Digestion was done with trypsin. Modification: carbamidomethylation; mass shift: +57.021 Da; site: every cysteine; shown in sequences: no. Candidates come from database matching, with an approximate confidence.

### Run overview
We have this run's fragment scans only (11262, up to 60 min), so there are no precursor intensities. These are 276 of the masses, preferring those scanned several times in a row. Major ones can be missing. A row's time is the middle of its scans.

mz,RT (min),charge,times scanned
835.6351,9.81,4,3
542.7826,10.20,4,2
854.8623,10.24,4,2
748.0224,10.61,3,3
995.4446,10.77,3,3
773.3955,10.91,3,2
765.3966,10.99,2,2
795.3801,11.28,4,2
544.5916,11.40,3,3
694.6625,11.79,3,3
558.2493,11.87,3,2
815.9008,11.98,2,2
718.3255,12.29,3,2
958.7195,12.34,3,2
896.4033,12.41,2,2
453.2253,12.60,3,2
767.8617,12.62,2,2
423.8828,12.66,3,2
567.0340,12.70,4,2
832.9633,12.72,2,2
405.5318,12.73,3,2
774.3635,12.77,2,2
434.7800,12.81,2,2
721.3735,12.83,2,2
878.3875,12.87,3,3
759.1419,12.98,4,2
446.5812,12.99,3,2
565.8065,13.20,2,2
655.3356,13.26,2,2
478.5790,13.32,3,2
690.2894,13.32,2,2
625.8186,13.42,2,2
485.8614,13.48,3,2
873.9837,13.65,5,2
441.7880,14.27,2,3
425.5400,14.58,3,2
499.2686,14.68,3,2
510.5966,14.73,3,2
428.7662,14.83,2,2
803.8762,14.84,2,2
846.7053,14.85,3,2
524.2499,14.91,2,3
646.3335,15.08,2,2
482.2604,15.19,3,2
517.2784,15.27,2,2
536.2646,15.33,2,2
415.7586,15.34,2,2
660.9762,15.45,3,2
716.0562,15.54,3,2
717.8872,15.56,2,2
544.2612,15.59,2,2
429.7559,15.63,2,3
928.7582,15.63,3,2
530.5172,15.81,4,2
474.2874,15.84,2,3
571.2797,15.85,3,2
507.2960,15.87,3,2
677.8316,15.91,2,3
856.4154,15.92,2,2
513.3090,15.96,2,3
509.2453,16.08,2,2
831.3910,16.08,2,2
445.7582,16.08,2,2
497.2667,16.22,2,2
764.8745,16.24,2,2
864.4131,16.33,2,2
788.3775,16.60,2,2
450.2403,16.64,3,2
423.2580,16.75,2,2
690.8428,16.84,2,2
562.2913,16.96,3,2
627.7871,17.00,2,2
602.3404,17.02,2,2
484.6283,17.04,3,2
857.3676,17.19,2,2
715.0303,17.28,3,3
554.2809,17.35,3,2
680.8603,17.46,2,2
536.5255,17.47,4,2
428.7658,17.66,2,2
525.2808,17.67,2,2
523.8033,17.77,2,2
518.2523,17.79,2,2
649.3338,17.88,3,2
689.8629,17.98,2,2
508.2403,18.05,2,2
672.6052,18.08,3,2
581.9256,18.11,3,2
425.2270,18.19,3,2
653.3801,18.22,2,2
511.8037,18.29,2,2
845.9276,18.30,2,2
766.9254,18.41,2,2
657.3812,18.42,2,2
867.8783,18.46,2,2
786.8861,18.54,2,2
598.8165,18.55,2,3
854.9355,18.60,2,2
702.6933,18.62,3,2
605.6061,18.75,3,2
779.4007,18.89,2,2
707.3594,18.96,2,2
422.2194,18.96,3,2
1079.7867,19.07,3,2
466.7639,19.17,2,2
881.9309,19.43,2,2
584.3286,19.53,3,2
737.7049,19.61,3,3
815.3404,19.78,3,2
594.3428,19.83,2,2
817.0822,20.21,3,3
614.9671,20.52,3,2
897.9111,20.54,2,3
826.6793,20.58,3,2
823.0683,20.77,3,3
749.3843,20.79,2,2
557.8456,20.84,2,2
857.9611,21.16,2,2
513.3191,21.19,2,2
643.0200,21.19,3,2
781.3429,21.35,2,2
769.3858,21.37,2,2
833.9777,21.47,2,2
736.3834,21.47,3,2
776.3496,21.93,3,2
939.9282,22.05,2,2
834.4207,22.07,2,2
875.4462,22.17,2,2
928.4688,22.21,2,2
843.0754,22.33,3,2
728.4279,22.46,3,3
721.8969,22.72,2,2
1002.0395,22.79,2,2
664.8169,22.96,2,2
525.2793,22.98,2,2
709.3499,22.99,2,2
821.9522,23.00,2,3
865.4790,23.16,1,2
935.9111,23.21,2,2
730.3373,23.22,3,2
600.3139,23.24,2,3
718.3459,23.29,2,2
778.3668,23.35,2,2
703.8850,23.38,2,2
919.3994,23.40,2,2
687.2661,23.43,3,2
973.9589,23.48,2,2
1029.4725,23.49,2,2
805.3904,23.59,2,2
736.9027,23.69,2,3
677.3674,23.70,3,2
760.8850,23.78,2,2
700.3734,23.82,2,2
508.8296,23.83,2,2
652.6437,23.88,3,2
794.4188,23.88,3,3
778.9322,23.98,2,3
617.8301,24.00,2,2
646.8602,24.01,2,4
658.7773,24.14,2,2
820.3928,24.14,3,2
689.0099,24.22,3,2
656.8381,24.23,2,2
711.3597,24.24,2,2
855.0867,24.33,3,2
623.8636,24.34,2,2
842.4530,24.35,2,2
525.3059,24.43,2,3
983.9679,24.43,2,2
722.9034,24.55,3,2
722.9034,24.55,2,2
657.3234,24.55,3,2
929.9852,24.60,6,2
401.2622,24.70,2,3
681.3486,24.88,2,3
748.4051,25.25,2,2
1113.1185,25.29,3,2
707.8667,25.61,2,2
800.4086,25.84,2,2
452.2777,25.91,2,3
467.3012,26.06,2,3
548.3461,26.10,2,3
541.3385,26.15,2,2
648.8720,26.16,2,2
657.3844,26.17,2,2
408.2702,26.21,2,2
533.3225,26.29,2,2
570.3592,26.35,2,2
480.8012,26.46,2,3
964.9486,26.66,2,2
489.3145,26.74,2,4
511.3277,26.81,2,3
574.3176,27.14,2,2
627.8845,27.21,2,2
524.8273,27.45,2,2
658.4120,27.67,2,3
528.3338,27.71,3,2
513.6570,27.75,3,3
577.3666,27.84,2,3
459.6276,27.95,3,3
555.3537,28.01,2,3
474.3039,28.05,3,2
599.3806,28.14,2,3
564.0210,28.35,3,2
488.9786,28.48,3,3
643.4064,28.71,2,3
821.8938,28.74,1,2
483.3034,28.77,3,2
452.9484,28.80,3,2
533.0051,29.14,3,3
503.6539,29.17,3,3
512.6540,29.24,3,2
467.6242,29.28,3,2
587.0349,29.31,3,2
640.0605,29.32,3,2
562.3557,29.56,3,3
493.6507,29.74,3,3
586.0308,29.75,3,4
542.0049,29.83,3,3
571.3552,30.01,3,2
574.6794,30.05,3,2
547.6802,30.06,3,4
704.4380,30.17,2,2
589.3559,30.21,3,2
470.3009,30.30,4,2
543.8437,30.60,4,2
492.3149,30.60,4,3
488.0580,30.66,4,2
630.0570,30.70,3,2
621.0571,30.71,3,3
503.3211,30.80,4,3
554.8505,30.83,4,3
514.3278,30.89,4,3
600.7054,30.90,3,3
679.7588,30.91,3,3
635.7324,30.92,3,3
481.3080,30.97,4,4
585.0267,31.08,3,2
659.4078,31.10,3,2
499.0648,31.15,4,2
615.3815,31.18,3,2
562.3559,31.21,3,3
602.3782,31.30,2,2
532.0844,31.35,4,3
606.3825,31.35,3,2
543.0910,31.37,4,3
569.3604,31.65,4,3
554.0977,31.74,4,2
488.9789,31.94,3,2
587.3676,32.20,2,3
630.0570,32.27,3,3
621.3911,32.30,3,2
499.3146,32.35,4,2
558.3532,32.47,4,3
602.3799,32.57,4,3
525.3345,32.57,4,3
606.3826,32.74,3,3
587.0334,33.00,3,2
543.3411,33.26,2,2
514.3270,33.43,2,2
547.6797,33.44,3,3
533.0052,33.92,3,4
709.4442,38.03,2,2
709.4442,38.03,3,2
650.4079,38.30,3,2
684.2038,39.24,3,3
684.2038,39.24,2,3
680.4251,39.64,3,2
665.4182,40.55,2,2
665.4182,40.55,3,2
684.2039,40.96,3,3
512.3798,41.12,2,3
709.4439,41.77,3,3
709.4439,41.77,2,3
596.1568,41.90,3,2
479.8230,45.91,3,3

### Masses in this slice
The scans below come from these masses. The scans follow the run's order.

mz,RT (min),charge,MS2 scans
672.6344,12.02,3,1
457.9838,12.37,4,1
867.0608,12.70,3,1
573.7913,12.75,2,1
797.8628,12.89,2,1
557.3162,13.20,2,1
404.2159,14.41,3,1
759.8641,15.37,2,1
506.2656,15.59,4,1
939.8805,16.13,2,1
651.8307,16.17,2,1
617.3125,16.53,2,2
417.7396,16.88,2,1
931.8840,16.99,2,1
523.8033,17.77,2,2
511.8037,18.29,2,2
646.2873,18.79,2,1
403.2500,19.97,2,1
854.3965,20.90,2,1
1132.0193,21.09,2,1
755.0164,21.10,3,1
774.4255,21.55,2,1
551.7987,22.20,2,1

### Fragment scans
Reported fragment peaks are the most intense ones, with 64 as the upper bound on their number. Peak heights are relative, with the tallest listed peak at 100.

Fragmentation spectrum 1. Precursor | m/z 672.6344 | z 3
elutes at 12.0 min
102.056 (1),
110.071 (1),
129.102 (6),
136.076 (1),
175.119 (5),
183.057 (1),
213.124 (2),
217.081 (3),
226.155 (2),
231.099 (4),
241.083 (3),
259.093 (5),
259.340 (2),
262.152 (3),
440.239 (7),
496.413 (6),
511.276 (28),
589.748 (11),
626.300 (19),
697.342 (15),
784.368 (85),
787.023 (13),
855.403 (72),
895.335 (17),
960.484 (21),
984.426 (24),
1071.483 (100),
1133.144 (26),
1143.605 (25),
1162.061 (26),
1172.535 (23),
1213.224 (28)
Interpreted peaks: 175.119 = y(1)+ | 440.239 = y(4)+ | 511.276 = y(5)+ | 626.300 = y(6)+ | 697.342 = y(7)+ | 784.368 = y(8)+ | 855.403 = y(9)+ | 1071.483 = y(11)+ | 1172.535 = y(12)+ | 259.093 = b(2)+ | 241.083 = b(2)-H2O+ | 102.056 = a(1)+ | 231.099 = a(2)+ | 217.081 = internal TD | 110.071 = imm H
ID: EELTDGQATSEASADAGHAR (confidence 99%)

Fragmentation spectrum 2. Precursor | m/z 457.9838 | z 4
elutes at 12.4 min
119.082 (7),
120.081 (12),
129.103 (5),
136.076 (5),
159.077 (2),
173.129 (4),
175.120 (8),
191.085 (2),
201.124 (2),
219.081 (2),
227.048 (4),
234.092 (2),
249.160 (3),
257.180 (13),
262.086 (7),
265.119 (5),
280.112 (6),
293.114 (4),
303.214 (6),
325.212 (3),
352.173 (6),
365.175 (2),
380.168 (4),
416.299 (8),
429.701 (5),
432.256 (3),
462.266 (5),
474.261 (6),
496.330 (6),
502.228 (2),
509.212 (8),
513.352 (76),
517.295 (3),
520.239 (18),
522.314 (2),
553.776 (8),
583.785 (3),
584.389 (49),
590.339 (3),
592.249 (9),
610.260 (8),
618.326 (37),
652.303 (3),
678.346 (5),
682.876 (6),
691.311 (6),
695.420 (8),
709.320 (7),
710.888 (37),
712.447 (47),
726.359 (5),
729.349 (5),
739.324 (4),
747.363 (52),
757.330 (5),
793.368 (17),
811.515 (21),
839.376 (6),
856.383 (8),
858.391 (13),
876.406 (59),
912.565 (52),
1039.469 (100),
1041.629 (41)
Interpreted peaks: 175.120 = y(1)+ | 303.214 = y(2)+ | 416.299 = y(3)+ | 513.352 = y(4)+ | 257.180 = y(4)++ | 584.389 = y(5)+ | 712.447 = y(6)+ | 811.515 = y(7)+ | 912.565 = y(8)+ | 710.888 = y(14)++ | 474.261 = y(14)+++ | 262.086 = b(2)+ | 695.420 = y(6)-NH3+ | 234.092 = a(2)+ | 173.129 = internal TV-CO | 201.124 = internal TV | 120.081 = imm F
ID: TCFGGAGHETVQAPLKR (confidence 99%)

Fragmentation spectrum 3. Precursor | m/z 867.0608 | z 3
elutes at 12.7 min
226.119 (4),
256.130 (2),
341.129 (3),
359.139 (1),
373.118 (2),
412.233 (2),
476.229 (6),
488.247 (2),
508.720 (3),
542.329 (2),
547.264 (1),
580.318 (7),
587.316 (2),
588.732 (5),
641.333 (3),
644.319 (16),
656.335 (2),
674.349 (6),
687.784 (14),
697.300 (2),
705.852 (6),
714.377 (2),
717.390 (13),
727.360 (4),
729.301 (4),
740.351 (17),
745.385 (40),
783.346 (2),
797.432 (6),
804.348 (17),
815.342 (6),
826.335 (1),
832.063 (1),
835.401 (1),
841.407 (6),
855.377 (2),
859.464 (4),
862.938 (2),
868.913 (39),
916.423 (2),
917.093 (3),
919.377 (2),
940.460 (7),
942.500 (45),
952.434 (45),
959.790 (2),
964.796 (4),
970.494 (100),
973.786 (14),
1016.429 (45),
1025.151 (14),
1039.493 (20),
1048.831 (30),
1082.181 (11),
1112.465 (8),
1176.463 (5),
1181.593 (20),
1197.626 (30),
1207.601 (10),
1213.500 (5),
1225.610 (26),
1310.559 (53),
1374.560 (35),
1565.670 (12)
Interpreted peaks: 476.229 = y(4)+ | 547.264 = y(5)+ | 644.319 = y(6)+ | 804.348 = y(7)+ | 919.377 = y(8)+ | 1016.429 = y(9)+ | 508.720 = y(9)++ | 1176.463 = y(10)+ | 588.732 = y(10)++ | 1374.560 = y(12)+ | 687.784 = y(12)++ | 815.342 = y(15)++ | 488.247 = b(4)+ | 587.316 = b(5)+ | 674.349 = b(6)+ | 745.385 = b(7)+ | 970.494 = b(9)+ | 1225.610 = b(12)+ | 412.233 = y(4)-CH4SO+ | 580.318 = y(6)-CH4SO+ | 740.351 = y(7)-CH4SO+ | 855.377 = y(8)-CH4SO+ | 952.434 = y(9)-CH4SO+ | 1112.465 = y(10)-CH4SO+ | 1310.559 = y(12)-CH4SO+ | 729.301 = y(13)-H2O++ | 783.346 = y(15)-CH4SO++ | 656.335 = b(6)-H2O+ | 1207.601 = b(12)-H2O+ | 717.390 = a(7)+ | 942.500 = a(9)+ | 1197.626 = a(12)+ | 226.119 = internal PQ | 256.130 = internal SAP | 341.129 = internal PTC-H2O | 359.139 = internal PTC | 373.118 = internal CPD
ID: TRTEVSAPQPGTPTCPDCPAPM(ox)GR (confidence 99%)

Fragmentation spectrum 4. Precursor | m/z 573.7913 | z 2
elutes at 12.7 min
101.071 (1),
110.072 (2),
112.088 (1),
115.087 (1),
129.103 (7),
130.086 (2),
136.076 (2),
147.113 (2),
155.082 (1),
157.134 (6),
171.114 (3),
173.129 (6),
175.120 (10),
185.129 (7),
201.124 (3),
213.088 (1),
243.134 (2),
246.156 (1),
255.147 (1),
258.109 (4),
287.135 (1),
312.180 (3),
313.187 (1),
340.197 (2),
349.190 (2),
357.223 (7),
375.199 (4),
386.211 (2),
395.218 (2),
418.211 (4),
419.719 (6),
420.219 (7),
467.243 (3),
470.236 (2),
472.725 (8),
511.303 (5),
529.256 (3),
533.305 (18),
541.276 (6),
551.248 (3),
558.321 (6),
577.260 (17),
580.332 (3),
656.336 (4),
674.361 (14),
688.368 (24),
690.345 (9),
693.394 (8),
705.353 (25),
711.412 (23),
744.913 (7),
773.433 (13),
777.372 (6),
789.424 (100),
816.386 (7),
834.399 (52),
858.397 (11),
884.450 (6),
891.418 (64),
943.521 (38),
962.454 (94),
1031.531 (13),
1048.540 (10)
Interpreted peaks: 175.120 = y(1)+ | 375.199 = y(3)+ | 577.260 = y(5)+ | 690.345 = y(6)+ | 777.372 = y(7)+ | 834.399 = y(8)+ | 891.418 = y(9)+ | 962.454 = y(10)+ | 185.129 = b(2)+ | 313.187 = b(4)+ | 287.135 = y(2)-NH3+ | 816.386 = y(8)-H2O+ | 472.725 = y(10)-H2O++ | 157.134 = a(2)+ | 173.129 = internal SL-CO | 201.124 = internal SL | 112.088 = imm R-NH3
ID: LAAGGSLSDAER (confidence 99%)

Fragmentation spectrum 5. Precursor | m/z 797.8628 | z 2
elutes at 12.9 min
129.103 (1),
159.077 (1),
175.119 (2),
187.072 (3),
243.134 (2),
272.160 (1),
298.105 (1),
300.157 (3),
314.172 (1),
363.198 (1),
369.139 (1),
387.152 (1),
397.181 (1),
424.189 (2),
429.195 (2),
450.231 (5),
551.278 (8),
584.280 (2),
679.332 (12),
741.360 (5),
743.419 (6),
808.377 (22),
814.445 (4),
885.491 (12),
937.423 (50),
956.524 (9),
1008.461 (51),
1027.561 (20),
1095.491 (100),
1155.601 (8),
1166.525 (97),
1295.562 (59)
Interpreted peaks: 175.119 = y(1)+ | 363.198 = y(3)+ | 450.231 = y(4)+ | 551.278 = y(5)+ | 679.332 = y(6)+ | 808.377 = y(7)+ | 937.423 = y(8)+ | 1008.461 = y(9)+ | 1095.491 = y(10)+ | 1166.525 = y(11)+ | 1295.562 = y(12)+ | 187.072 = b(2)+ | 300.157 = b(3)+ | 429.195 = b(4)+ | 159.077 = a(2)+ | 272.160 = a(3)+ | 243.134 = internal IE | 314.172 = internal AIE | 369.139 = internal EEQ-H2O | 387.152 = internal EEQ
ID: DAIEASAEEQTSTSR (confidence 99%)

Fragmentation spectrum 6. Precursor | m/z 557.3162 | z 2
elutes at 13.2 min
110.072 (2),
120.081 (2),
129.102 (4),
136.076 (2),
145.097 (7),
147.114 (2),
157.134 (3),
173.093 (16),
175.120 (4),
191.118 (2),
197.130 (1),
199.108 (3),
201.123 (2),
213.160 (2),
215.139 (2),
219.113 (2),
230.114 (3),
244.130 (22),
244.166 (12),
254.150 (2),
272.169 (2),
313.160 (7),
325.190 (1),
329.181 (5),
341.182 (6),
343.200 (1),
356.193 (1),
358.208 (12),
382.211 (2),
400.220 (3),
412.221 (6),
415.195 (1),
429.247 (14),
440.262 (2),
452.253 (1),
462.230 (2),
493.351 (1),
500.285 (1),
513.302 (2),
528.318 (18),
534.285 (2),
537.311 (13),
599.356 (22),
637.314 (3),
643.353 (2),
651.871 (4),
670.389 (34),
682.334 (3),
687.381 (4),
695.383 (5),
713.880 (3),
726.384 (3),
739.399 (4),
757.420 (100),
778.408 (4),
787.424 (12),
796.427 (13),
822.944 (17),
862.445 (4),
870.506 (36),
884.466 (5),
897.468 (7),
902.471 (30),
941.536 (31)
Interpreted peaks: 147.114 = y(1)+ | 244.166 = y(2)+ | 358.208 = y(3)+ | 429.247 = y(4)+ | 528.318 = y(5)+ | 599.356 = y(6)+ | 670.389 = y(7)+ | 757.420 = y(8)+ | 870.506 = y(9)+ | 941.536 = y(10)+ | 173.093 = b(2)+ | 244.130 = b(3)+ | 129.102 = y(1)-H2O+ | 341.182 = y(3)-NH3+ | 412.221 = y(4)-NH3+ | 145.097 = a(2)+ | 201.123 = internal LS | 230.114 = internal SAA | 329.181 = internal SAAV | 343.200 = internal AALS | 356.193 = internal AVAN | 382.211 = internal VANP
ID: TAALSAAVANPK (confidence 99%)

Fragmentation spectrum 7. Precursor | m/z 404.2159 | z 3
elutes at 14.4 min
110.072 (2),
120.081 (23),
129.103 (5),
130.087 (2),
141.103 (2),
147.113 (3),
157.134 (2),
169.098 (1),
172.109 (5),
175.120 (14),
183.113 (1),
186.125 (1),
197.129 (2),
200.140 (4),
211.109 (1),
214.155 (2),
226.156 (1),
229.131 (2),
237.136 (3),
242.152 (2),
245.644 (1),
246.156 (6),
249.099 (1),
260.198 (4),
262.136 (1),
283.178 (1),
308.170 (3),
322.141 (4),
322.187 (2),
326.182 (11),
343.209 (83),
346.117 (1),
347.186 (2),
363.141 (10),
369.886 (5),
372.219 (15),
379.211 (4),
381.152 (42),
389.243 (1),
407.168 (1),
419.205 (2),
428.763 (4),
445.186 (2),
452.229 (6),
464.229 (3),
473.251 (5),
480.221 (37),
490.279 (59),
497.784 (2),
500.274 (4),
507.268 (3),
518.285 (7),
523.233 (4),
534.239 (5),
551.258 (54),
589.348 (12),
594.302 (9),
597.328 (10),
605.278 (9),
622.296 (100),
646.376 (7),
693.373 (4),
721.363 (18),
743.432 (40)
Interpreted peaks: 175.120 = y(1)+ | 246.156 = y(2)+ | 343.209 = y(3)+ | 172.109 = y(3)++ | 490.279 = y(4)+ | 245.644 = y(4)++ | 589.348 = y(5)+ | 381.152 = b(3)+ | 480.221 = b(4)+ | 551.258 = b(5)+ | 622.296 = b(6)+ | 721.363 = b(7)+ | 229.131 = y(2)-NH3+ | 326.182 = y(3)-NH3+ | 473.251 = y(4)-NH3+ | 363.141 = b(3)-H2O+ | 452.229 = a(4)+ | 594.302 = a(6)+ | 693.373 = a(7)+ | 141.103 = internal PA-CO | 169.098 = internal PA | 237.136 = internal HV | 242.152 = internal VAA | 308.170 = internal HVA | 379.211 = internal HVAA | 110.072 = imm H | 120.081 = imm F
ID: DQHVAAVFPAR (confidence 99%)
Likely also present: NIQLPKEEIK/3 at m/z 404.57, with 147.113 = y(1)+ | 260.198 = y(2)+ | 389.243 = y(3)+ | 518.285 = y(4)+ | 646.376 = y(5)+ | 743.432 = y(6)+

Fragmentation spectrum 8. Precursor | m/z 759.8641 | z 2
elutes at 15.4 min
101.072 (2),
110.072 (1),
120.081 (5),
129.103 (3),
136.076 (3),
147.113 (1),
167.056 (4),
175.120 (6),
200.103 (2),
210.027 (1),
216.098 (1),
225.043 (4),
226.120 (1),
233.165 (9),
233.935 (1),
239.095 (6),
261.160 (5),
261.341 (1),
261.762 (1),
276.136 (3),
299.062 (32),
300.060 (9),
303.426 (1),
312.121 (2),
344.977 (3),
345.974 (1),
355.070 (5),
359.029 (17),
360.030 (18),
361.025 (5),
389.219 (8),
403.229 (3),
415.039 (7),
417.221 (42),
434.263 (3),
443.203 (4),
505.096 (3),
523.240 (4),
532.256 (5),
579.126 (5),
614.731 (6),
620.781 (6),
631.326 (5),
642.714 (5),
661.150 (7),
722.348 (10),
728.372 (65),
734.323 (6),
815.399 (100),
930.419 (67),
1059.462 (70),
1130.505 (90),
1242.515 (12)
Interpreted peaks: 175.120 = y(1)+ | 417.221 = y(4)+ | 532.256 = y(5)+ | 631.326 = y(6)+ | 728.372 = y(7)+ | 815.399 = y(8)+ | 930.419 = y(9)+ | 1059.462 = y(10)+ | 1130.505 = y(11)+ | 261.160 = b(2)+ | 389.219 = b(3)+ | 620.781 = y(12)-H2O++ | 233.165 = a(2)+ | 200.103 = internal QA | 276.136 = internal FQ | 101.072 = imm Q | 120.081 = imm F
ID: LFQAEDSPVDGQGR (confidence 99%)

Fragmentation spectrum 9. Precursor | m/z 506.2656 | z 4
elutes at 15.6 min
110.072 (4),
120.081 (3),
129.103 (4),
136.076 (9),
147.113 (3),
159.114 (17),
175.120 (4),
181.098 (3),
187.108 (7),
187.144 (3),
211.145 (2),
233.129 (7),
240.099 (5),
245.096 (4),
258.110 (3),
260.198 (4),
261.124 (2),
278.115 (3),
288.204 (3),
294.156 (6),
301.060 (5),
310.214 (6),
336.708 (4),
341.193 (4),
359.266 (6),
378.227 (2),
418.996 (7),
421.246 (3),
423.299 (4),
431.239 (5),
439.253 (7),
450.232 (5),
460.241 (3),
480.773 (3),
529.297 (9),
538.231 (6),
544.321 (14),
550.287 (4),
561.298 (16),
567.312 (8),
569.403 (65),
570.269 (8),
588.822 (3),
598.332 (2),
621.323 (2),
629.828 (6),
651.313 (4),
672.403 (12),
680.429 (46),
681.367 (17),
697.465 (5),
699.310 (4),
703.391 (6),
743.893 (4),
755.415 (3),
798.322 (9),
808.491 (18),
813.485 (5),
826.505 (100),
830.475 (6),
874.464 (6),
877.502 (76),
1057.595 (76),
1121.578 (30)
Interpreted peaks: 175.120 = y(1)+ | 431.239 = y(3)+ | 544.321 = y(4)+ | 341.193 = y(5)++ | 877.502 = y(7)+ | 439.253 = y(7)++ | 1121.578 = y(9)+ | 561.298 = y(9)++ | 629.828 = y(10)++ | 550.287 = y(13)+++ | 211.145 = b(2)+ | 651.313 = b(5)+ | 1057.595 = y(9)-CH4SO+ | 529.297 = y(9)-CH4SO++ | 621.323 = y(10)-NH3++ | 538.231 = internal PYYN | 703.391 = internal PVHLQQ | 110.072 = imm H | 136.076 = imm Y
ID: IPYYNIHPM(ox)PVHLQQR (confidence 99%)

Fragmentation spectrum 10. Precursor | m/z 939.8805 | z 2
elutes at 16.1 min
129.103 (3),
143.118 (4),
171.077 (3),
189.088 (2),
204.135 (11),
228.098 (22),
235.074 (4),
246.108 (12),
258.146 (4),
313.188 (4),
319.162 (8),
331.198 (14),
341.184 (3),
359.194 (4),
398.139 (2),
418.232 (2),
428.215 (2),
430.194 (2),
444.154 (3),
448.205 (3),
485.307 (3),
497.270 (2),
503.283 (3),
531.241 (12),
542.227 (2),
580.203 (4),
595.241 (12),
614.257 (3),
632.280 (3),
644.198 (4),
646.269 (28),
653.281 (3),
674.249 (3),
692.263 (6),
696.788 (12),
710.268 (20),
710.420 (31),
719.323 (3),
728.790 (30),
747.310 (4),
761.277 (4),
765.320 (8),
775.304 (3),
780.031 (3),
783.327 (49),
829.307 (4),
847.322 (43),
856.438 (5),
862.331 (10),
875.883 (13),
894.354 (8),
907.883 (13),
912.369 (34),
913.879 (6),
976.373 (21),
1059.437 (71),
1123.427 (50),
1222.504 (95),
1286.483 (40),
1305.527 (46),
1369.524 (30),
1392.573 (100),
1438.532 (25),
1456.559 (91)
Interpreted peaks: 204.135 = y(2)+ | 319.162 = y(3)+ | 448.205 = y(4)+ | 595.241 = y(5)+ | 710.268 = y(6)+ | 847.322 = y(7)+ | 976.373 = y(8)+ | 189.088 = b(2)+ | 246.108 = b(3)+ | 359.194 = b(4)+ | 129.103 = y(1)-H2O+ | 430.194 = y(4)-H2O+ | 531.241 = y(5)-CH4SO+ | 646.269 = y(6)-CH4SO+ | 692.263 = y(6)-H2O+ | 783.327 = y(7)-CH4SO+ | 912.369 = y(8)-CH4SO+ | 1059.437 = y(9)-CH4SO+ | 1222.504 = y(10)-CH4SO+ | 171.077 = b(2)-H2O+ | 228.098 = b(3)-H2O+ | 341.184 = b(4)-H2O+ | 428.215 = b(5)-H2O+ | 331.198 = a(4)+ | 907.883 = parent-CH4SO++ | 258.146 = internal GIS | 398.139 = internal SM(ox)Y
ID: STGISM(ox)YFEHDM(ox)EDGK (confidence 99%)

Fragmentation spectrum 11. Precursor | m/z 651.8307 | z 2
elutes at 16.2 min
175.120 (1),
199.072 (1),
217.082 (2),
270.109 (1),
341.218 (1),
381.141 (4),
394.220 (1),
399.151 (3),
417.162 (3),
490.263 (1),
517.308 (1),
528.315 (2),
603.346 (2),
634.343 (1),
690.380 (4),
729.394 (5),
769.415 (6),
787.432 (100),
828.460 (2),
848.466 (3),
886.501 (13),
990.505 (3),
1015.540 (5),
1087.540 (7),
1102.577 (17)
Interpreted peaks: 175.120 = y(1)+ | 490.263 = y(4)+ | 603.346 = y(5)+ | 690.380 = y(6)+ | 787.432 = y(7)+ | 394.220 = y(7)++ | 886.501 = y(8)+ | 1015.540 = y(9)+ | 1102.577 = y(10)+ | 417.162 = b(4)+ | 769.415 = y(7)-H2O+ | 270.109 = b(3)-H2O+ | 399.151 = b(4)-H2O+ | 199.072 = internal SE-H2O | 217.082 = internal SE
ID: EASEVPSLVSER (confidence 99%)

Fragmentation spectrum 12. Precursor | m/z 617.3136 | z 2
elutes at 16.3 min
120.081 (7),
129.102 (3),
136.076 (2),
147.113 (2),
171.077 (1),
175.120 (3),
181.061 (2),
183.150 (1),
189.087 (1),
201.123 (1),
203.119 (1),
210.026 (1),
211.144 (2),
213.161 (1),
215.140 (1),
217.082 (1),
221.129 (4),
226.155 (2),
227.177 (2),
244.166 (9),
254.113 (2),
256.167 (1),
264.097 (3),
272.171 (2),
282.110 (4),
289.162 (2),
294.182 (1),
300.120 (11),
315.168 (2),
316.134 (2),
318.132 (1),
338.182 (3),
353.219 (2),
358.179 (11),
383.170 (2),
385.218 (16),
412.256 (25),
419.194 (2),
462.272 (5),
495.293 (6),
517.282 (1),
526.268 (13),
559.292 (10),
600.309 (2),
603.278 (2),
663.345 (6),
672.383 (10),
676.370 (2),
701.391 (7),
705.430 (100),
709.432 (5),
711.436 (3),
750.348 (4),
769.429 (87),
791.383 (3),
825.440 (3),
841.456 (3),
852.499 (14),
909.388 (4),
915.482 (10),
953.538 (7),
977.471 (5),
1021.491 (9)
Interpreted peaks: 147.113 = y(1)+ | 244.166 = y(2)+ | 412.256 = y(4)+ | 559.292 = y(5)+ | 769.429 = y(7)+ | 385.218 = y(7)++ | 217.082 = b(2)+ | 318.132 = b(3)+ | 129.102 = y(1)-H2O+ | 226.155 = y(2)-H2O+ | 495.293 = y(5)-CH4SO+ | 705.430 = y(7)-CH4SO+ | 353.219 = y(7)-CH4SO++ | 852.499 = y(8)-CH4SO+ | 300.120 = b(3)-H2O+ | 189.087 = a(2)+ | 316.134 = internal M(ox)PA | 358.179 = internal PLM(ox) | 526.268 = internal PLM(ox)PA | 120.081 = imm F
ID: ESTFPLM(ox)PAPK (confidence 99%)

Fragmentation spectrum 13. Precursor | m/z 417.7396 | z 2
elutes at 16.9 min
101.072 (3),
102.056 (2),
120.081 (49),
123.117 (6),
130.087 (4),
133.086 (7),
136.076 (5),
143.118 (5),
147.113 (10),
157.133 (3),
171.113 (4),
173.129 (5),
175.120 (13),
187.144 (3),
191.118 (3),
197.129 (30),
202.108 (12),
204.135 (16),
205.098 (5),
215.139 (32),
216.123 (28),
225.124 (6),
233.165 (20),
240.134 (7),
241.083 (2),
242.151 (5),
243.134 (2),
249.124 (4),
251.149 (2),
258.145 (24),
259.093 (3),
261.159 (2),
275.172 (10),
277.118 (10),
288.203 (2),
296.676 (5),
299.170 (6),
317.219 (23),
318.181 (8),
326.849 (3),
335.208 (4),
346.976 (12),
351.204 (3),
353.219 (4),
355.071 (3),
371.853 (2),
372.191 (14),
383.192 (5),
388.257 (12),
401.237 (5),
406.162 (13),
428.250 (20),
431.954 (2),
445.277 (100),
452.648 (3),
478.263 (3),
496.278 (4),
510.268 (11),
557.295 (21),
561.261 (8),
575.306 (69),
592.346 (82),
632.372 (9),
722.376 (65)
Interpreted peaks: 147.113 = y(1)+ | 275.172 = y(2)+ | 388.257 = y(3)+ | 445.277 = y(4)+ | 592.346 = y(5)+ | 296.676 = y(5)++ | 353.219 = y(6)++ | 243.134 = b(2)+ | 130.087 = y(1)-NH3+ | 258.145 = y(2)-NH3+ | 428.250 = y(4)-NH3+ | 225.124 = b(2)-H2O+ | 372.191 = b(3)-H2O+ | 102.056 = a(1)+ | 215.139 = a(2)+ | 143.118 = internal GL-CO | 171.113 = internal GL | 205.098 = internal FG | 233.165 = internal IF-CO | 242.151 = internal LQ | 261.159 = internal IF | 299.170 = internal GLQ | 318.181 = internal IFG | 101.072 = imm Q | 120.081 = imm F
ID: EIFGLQK (confidence 99%)

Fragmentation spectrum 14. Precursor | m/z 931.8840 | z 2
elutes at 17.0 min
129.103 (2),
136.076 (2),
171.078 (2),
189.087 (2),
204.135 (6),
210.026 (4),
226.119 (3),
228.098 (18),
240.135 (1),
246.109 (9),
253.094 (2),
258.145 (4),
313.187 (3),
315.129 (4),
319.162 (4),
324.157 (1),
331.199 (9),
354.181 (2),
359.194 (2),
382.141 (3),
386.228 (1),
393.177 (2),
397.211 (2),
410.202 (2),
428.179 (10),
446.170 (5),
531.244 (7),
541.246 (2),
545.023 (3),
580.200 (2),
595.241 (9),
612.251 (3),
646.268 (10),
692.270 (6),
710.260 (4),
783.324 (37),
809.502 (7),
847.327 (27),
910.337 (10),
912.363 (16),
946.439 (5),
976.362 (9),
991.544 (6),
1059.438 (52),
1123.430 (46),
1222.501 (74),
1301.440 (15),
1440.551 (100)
Relative to scan 10, the neutral mass is about 15.99 Da lighter. Recurring here: that scan's b(2)+, b(3)+, b(4)+, y(2)+, y(3)+, y(5)+, y(7)+ and y(8)+.
Interpreted peaks: 204.135 = y(2)+ | 319.162 = y(3)+ | 595.241 = y(5)+ | 847.327 = y(7)+ | 976.362 = y(8)+ | 1123.430 = y(9)+ | 189.087 = b(2)+ | 246.109 = b(3)+ | 359.194 = b(4)+ | 129.103 = y(1)-H2O+ | 531.244 = y(5)-CH4SO+ | 646.268 = y(6)-CH4SO+ | 783.324 = y(7)-CH4SO+ | 1059.438 = y(9)-CH4SO+ | 1222.501 = y(10)-CH4SO+ | 171.078 = b(2)-H2O+ | 228.098 = b(3)-H2O+ | 331.199 = a(4)+ | 240.135 = internal GIS-H2O | 258.145 = internal GIS | 382.141 = internal SMY | 136.076 = imm Y
ID: STGISMYFEHDM(ox)EDGK (confidence 99%)

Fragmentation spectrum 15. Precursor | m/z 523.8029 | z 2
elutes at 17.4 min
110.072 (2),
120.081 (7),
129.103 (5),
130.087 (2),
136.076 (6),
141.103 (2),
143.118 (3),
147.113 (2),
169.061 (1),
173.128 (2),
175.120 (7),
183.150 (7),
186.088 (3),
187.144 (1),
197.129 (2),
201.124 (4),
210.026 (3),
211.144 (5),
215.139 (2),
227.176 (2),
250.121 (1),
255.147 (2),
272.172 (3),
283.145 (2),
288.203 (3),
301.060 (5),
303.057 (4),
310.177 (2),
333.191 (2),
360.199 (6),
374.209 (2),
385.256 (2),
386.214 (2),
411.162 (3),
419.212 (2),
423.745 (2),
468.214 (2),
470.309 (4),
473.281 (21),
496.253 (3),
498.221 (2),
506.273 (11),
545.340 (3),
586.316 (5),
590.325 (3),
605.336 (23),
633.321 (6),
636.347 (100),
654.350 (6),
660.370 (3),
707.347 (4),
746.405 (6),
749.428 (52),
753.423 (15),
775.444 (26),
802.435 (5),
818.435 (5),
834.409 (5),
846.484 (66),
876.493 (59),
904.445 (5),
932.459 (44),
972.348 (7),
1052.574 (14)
Interpreted peaks: 175.120 = y(1)+ | 360.199 = y(3)+ | 473.281 = y(4)+ | 636.347 = y(5)+ | 749.428 = y(6)+ | 846.484 = y(7)+ | 423.745 = y(7)++ | 201.124 = b(2)+ | 173.128 = a(2)+ | 183.150 = internal PL-CO | 186.088 = internal GQ | 211.144 = internal PL | 374.209 = internal PLY | 136.076 = imm Y
ID: ISPLYLGQR (confidence 99%)

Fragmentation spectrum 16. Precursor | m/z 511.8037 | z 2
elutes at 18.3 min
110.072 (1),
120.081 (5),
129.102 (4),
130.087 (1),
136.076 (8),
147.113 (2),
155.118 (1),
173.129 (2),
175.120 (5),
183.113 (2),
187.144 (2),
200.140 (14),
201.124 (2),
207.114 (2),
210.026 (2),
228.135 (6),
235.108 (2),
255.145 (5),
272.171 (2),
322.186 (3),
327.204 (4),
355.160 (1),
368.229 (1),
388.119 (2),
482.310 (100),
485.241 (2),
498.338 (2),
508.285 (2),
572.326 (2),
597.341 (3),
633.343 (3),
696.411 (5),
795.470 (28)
Interpreted peaks: 175.120 = y(1)+ | 272.171 = y(2)+ | 482.310 = y(4)+ | 597.341 = y(5)+ | 696.411 = y(6)+ | 795.470 = y(7)+ | 228.135 = b(2)+ | 327.204 = b(3)+ | 255.145 = y(2)-NH3+ | 368.229 = y(3)-NH3+ | 200.140 = a(2)+
ID: NLVVDPLPR (confidence 99%)

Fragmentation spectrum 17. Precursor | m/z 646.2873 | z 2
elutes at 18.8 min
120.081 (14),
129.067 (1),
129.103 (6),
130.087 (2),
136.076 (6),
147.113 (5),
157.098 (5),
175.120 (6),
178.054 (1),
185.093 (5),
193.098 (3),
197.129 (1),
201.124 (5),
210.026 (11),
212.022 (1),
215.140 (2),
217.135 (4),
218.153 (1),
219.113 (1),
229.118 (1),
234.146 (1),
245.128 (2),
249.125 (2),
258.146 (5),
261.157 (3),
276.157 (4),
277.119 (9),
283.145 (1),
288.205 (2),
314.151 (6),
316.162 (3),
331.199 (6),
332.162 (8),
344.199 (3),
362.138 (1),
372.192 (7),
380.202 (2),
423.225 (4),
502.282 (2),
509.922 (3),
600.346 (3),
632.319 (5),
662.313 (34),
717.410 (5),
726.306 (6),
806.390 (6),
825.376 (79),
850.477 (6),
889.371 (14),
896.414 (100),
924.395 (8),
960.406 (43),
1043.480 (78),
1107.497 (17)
Interpreted peaks: 175.120 = y(1)+ | 288.205 = y(2)+ | 889.371 = y(6)+ | 960.406 = y(7)+ | 1107.497 = y(8)+ | 185.093 = b(2)+ | 332.162 = b(3)+ | 726.306 = b(6)+ | 502.282 = y(4)-CH4SO+ | 662.313 = y(5)-CH4SO+ | 825.376 = y(6)-CH4SO+ | 896.414 = y(7)-CH4SO+ | 1043.480 = y(8)-CH4SO+ | 314.151 = b(3)-H2O+ | 157.098 = a(2)+ | 120.081 = imm F | 136.076 = imm Y
ID: SPFAYCM(ox)MIR (confidence 50%); alternatively SPFAYCMM(ox)IR (confidence 45%)
Positional isomers that this scan does not fully resolve.

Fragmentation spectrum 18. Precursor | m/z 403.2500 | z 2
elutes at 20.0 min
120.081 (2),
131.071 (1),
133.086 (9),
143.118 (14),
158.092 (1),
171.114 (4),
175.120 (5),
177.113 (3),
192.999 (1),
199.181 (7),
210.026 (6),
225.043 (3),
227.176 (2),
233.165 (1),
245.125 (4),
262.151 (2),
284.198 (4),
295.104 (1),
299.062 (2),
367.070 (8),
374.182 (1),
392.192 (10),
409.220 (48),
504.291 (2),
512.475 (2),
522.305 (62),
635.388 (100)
Interpreted peaks: 175.120 = y(1)+ | 262.151 = y(2)+ | 409.220 = y(3)+ | 522.305 = y(4)+ | 635.388 = y(5)+ | 171.114 = b(2)+ | 284.198 = b(3)+ | 158.092 = y(1)-NH3+ | 245.125 = y(2)-NH3+ | 392.192 = y(3)-NH3+ | 504.291 = y(4)-H2O+ | 143.118 = a(2)+ | 199.181 = internal IL-CO | 227.176 = internal IL | 120.081 = imm F
ID: GILIFSR (confidence 99%)

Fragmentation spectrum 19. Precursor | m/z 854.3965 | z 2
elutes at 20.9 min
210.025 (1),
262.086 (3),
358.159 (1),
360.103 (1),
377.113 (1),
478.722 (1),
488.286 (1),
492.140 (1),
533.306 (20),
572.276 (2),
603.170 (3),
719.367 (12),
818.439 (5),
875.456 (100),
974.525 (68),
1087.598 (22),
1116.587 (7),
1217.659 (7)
Interpreted peaks: 533.306 = y(5)+ | 719.367 = y(7)+ | 818.439 = y(8)+ | 875.456 = y(9)+ | 974.525 = y(10)+ | 1087.598 = y(11)+ | 262.086 = b(2)+ | 377.113 = b(3)+ | 492.140 = b(4)+ | 603.170 = b(5)-H2O+ | 358.159 = internal DEL | 360.103 = internal DDE
ID: TCDDELVGVADSLASR (confidence 99%)

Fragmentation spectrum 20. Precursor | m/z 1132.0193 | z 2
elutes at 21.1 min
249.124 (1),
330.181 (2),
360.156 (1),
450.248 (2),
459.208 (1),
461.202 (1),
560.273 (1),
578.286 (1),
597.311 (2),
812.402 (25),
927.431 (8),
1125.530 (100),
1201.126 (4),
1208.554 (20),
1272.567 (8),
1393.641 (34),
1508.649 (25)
Interpreted peaks: 450.248 = y(3)+ | 597.311 = y(4)+ | 812.402 = y(6)+ | 927.431 = y(7)+ | 1125.530 = y(9)+ | 1272.567 = y(10)+ | 578.286 = b(5)+ | 1393.641 = y(12)-CH4SO+ | 330.181 = b(3)-H2O+ | 560.273 = b(5)-H2O+ | 249.124 = internal TF | 459.208 = internal TELD
ID: VTFTELDGQM(ox)PTDSQFQFR (confidence 90%)

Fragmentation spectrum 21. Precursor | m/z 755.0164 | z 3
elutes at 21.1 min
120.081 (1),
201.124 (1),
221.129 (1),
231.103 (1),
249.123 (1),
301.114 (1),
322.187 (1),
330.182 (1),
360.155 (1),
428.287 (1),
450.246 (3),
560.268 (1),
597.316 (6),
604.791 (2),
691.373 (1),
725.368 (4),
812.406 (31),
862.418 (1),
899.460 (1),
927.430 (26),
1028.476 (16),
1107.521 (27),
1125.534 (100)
Same neutral mass as scan 20, in a different charge state and at about the same time. Shared peaks include that scan's y(3)+, y(4)+, y(6)+, y(7)+ and y(9)+.
Interpreted peaks: 322.187 = y(2)+ | 450.246 = y(3)+ | 597.316 = y(4)+ | 725.368 = y(5)+ | 812.406 = y(6)+ | 927.430 = y(7)+ | 1028.476 = y(8)+ | 1125.534 = y(9)+ | 201.124 = b(2)+ | 691.373 = b(6)+ | 1107.521 = y(9)-H2O+ | 330.182 = b(3)-H2O+ | 560.268 = b(5)-H2O+ | 221.129 = internal TF-CO | 249.123 = internal TF | 301.114 = internal DGQ | 120.081 = imm F
ID: VTFTELDGQM(ox)PTDSQFQFR (confidence 99%)

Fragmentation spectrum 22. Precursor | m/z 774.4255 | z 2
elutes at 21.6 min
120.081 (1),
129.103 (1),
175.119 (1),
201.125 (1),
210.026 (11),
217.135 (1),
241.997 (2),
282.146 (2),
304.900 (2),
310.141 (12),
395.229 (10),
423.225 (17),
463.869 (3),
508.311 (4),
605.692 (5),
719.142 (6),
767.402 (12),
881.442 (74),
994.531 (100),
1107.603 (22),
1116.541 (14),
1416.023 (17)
Interpreted peaks: none made
ID: no confident match

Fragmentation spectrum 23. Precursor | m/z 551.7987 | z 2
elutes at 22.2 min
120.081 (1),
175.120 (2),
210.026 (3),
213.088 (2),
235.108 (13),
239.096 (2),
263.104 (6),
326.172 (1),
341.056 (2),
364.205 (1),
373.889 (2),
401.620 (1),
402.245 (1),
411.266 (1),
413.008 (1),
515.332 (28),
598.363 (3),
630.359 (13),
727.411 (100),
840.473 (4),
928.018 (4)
Interpreted peaks: 175.120 = y(1)+ | 402.245 = y(3)+ | 515.332 = y(4)+ | 630.359 = y(5)+ | 727.411 = y(6)+ | 364.205 = y(6)++ | 263.104 = b(2)+ | 235.108 = a(2)+ | 213.088 = internal PD | 326.172 = internal IPD | 120.081 = imm F
ID: DFIPDLINR (confidence 99%)

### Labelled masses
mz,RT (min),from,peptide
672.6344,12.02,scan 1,EELTDGQATSEASADAGHAR
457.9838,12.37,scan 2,TCFGGAGHETVQAPLKR
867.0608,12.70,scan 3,TRTEVSAPQPGTPTCPDCPAPM(ox)GR
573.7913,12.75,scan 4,LAAGGSLSDAER
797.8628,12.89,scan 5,DAIEASAEEQTSTSR
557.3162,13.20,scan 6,TAALSAAVANPK
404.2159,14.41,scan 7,DQHVAAVFPAR
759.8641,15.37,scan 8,LFQAEDSPVDGQGR
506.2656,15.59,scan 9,IPYYNIHPM(ox)PVHLQQR
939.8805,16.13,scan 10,STGISM(ox)YFEHDM(ox)EDGK
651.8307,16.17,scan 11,EASEVPSLVSER
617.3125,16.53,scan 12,ESTFPLM(ox)PAPK
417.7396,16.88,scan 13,EIFGLQK
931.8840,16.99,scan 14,STGISMYFEHDM(ox)EDGK
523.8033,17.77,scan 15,ISPLYLGQR
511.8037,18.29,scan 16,NLVVDPLPR
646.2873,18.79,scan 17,SPFAYCM(ox)MIR (site uncertain)
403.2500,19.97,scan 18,GILIFSR
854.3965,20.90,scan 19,TCDDELVGVADSLASR
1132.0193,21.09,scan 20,VTFTELDGQM(ox)PTDSQFQFR
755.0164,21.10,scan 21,VTFTELDGQM(ox)PTDSQFQFR
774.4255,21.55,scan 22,no label
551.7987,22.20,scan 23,DFIPDLINR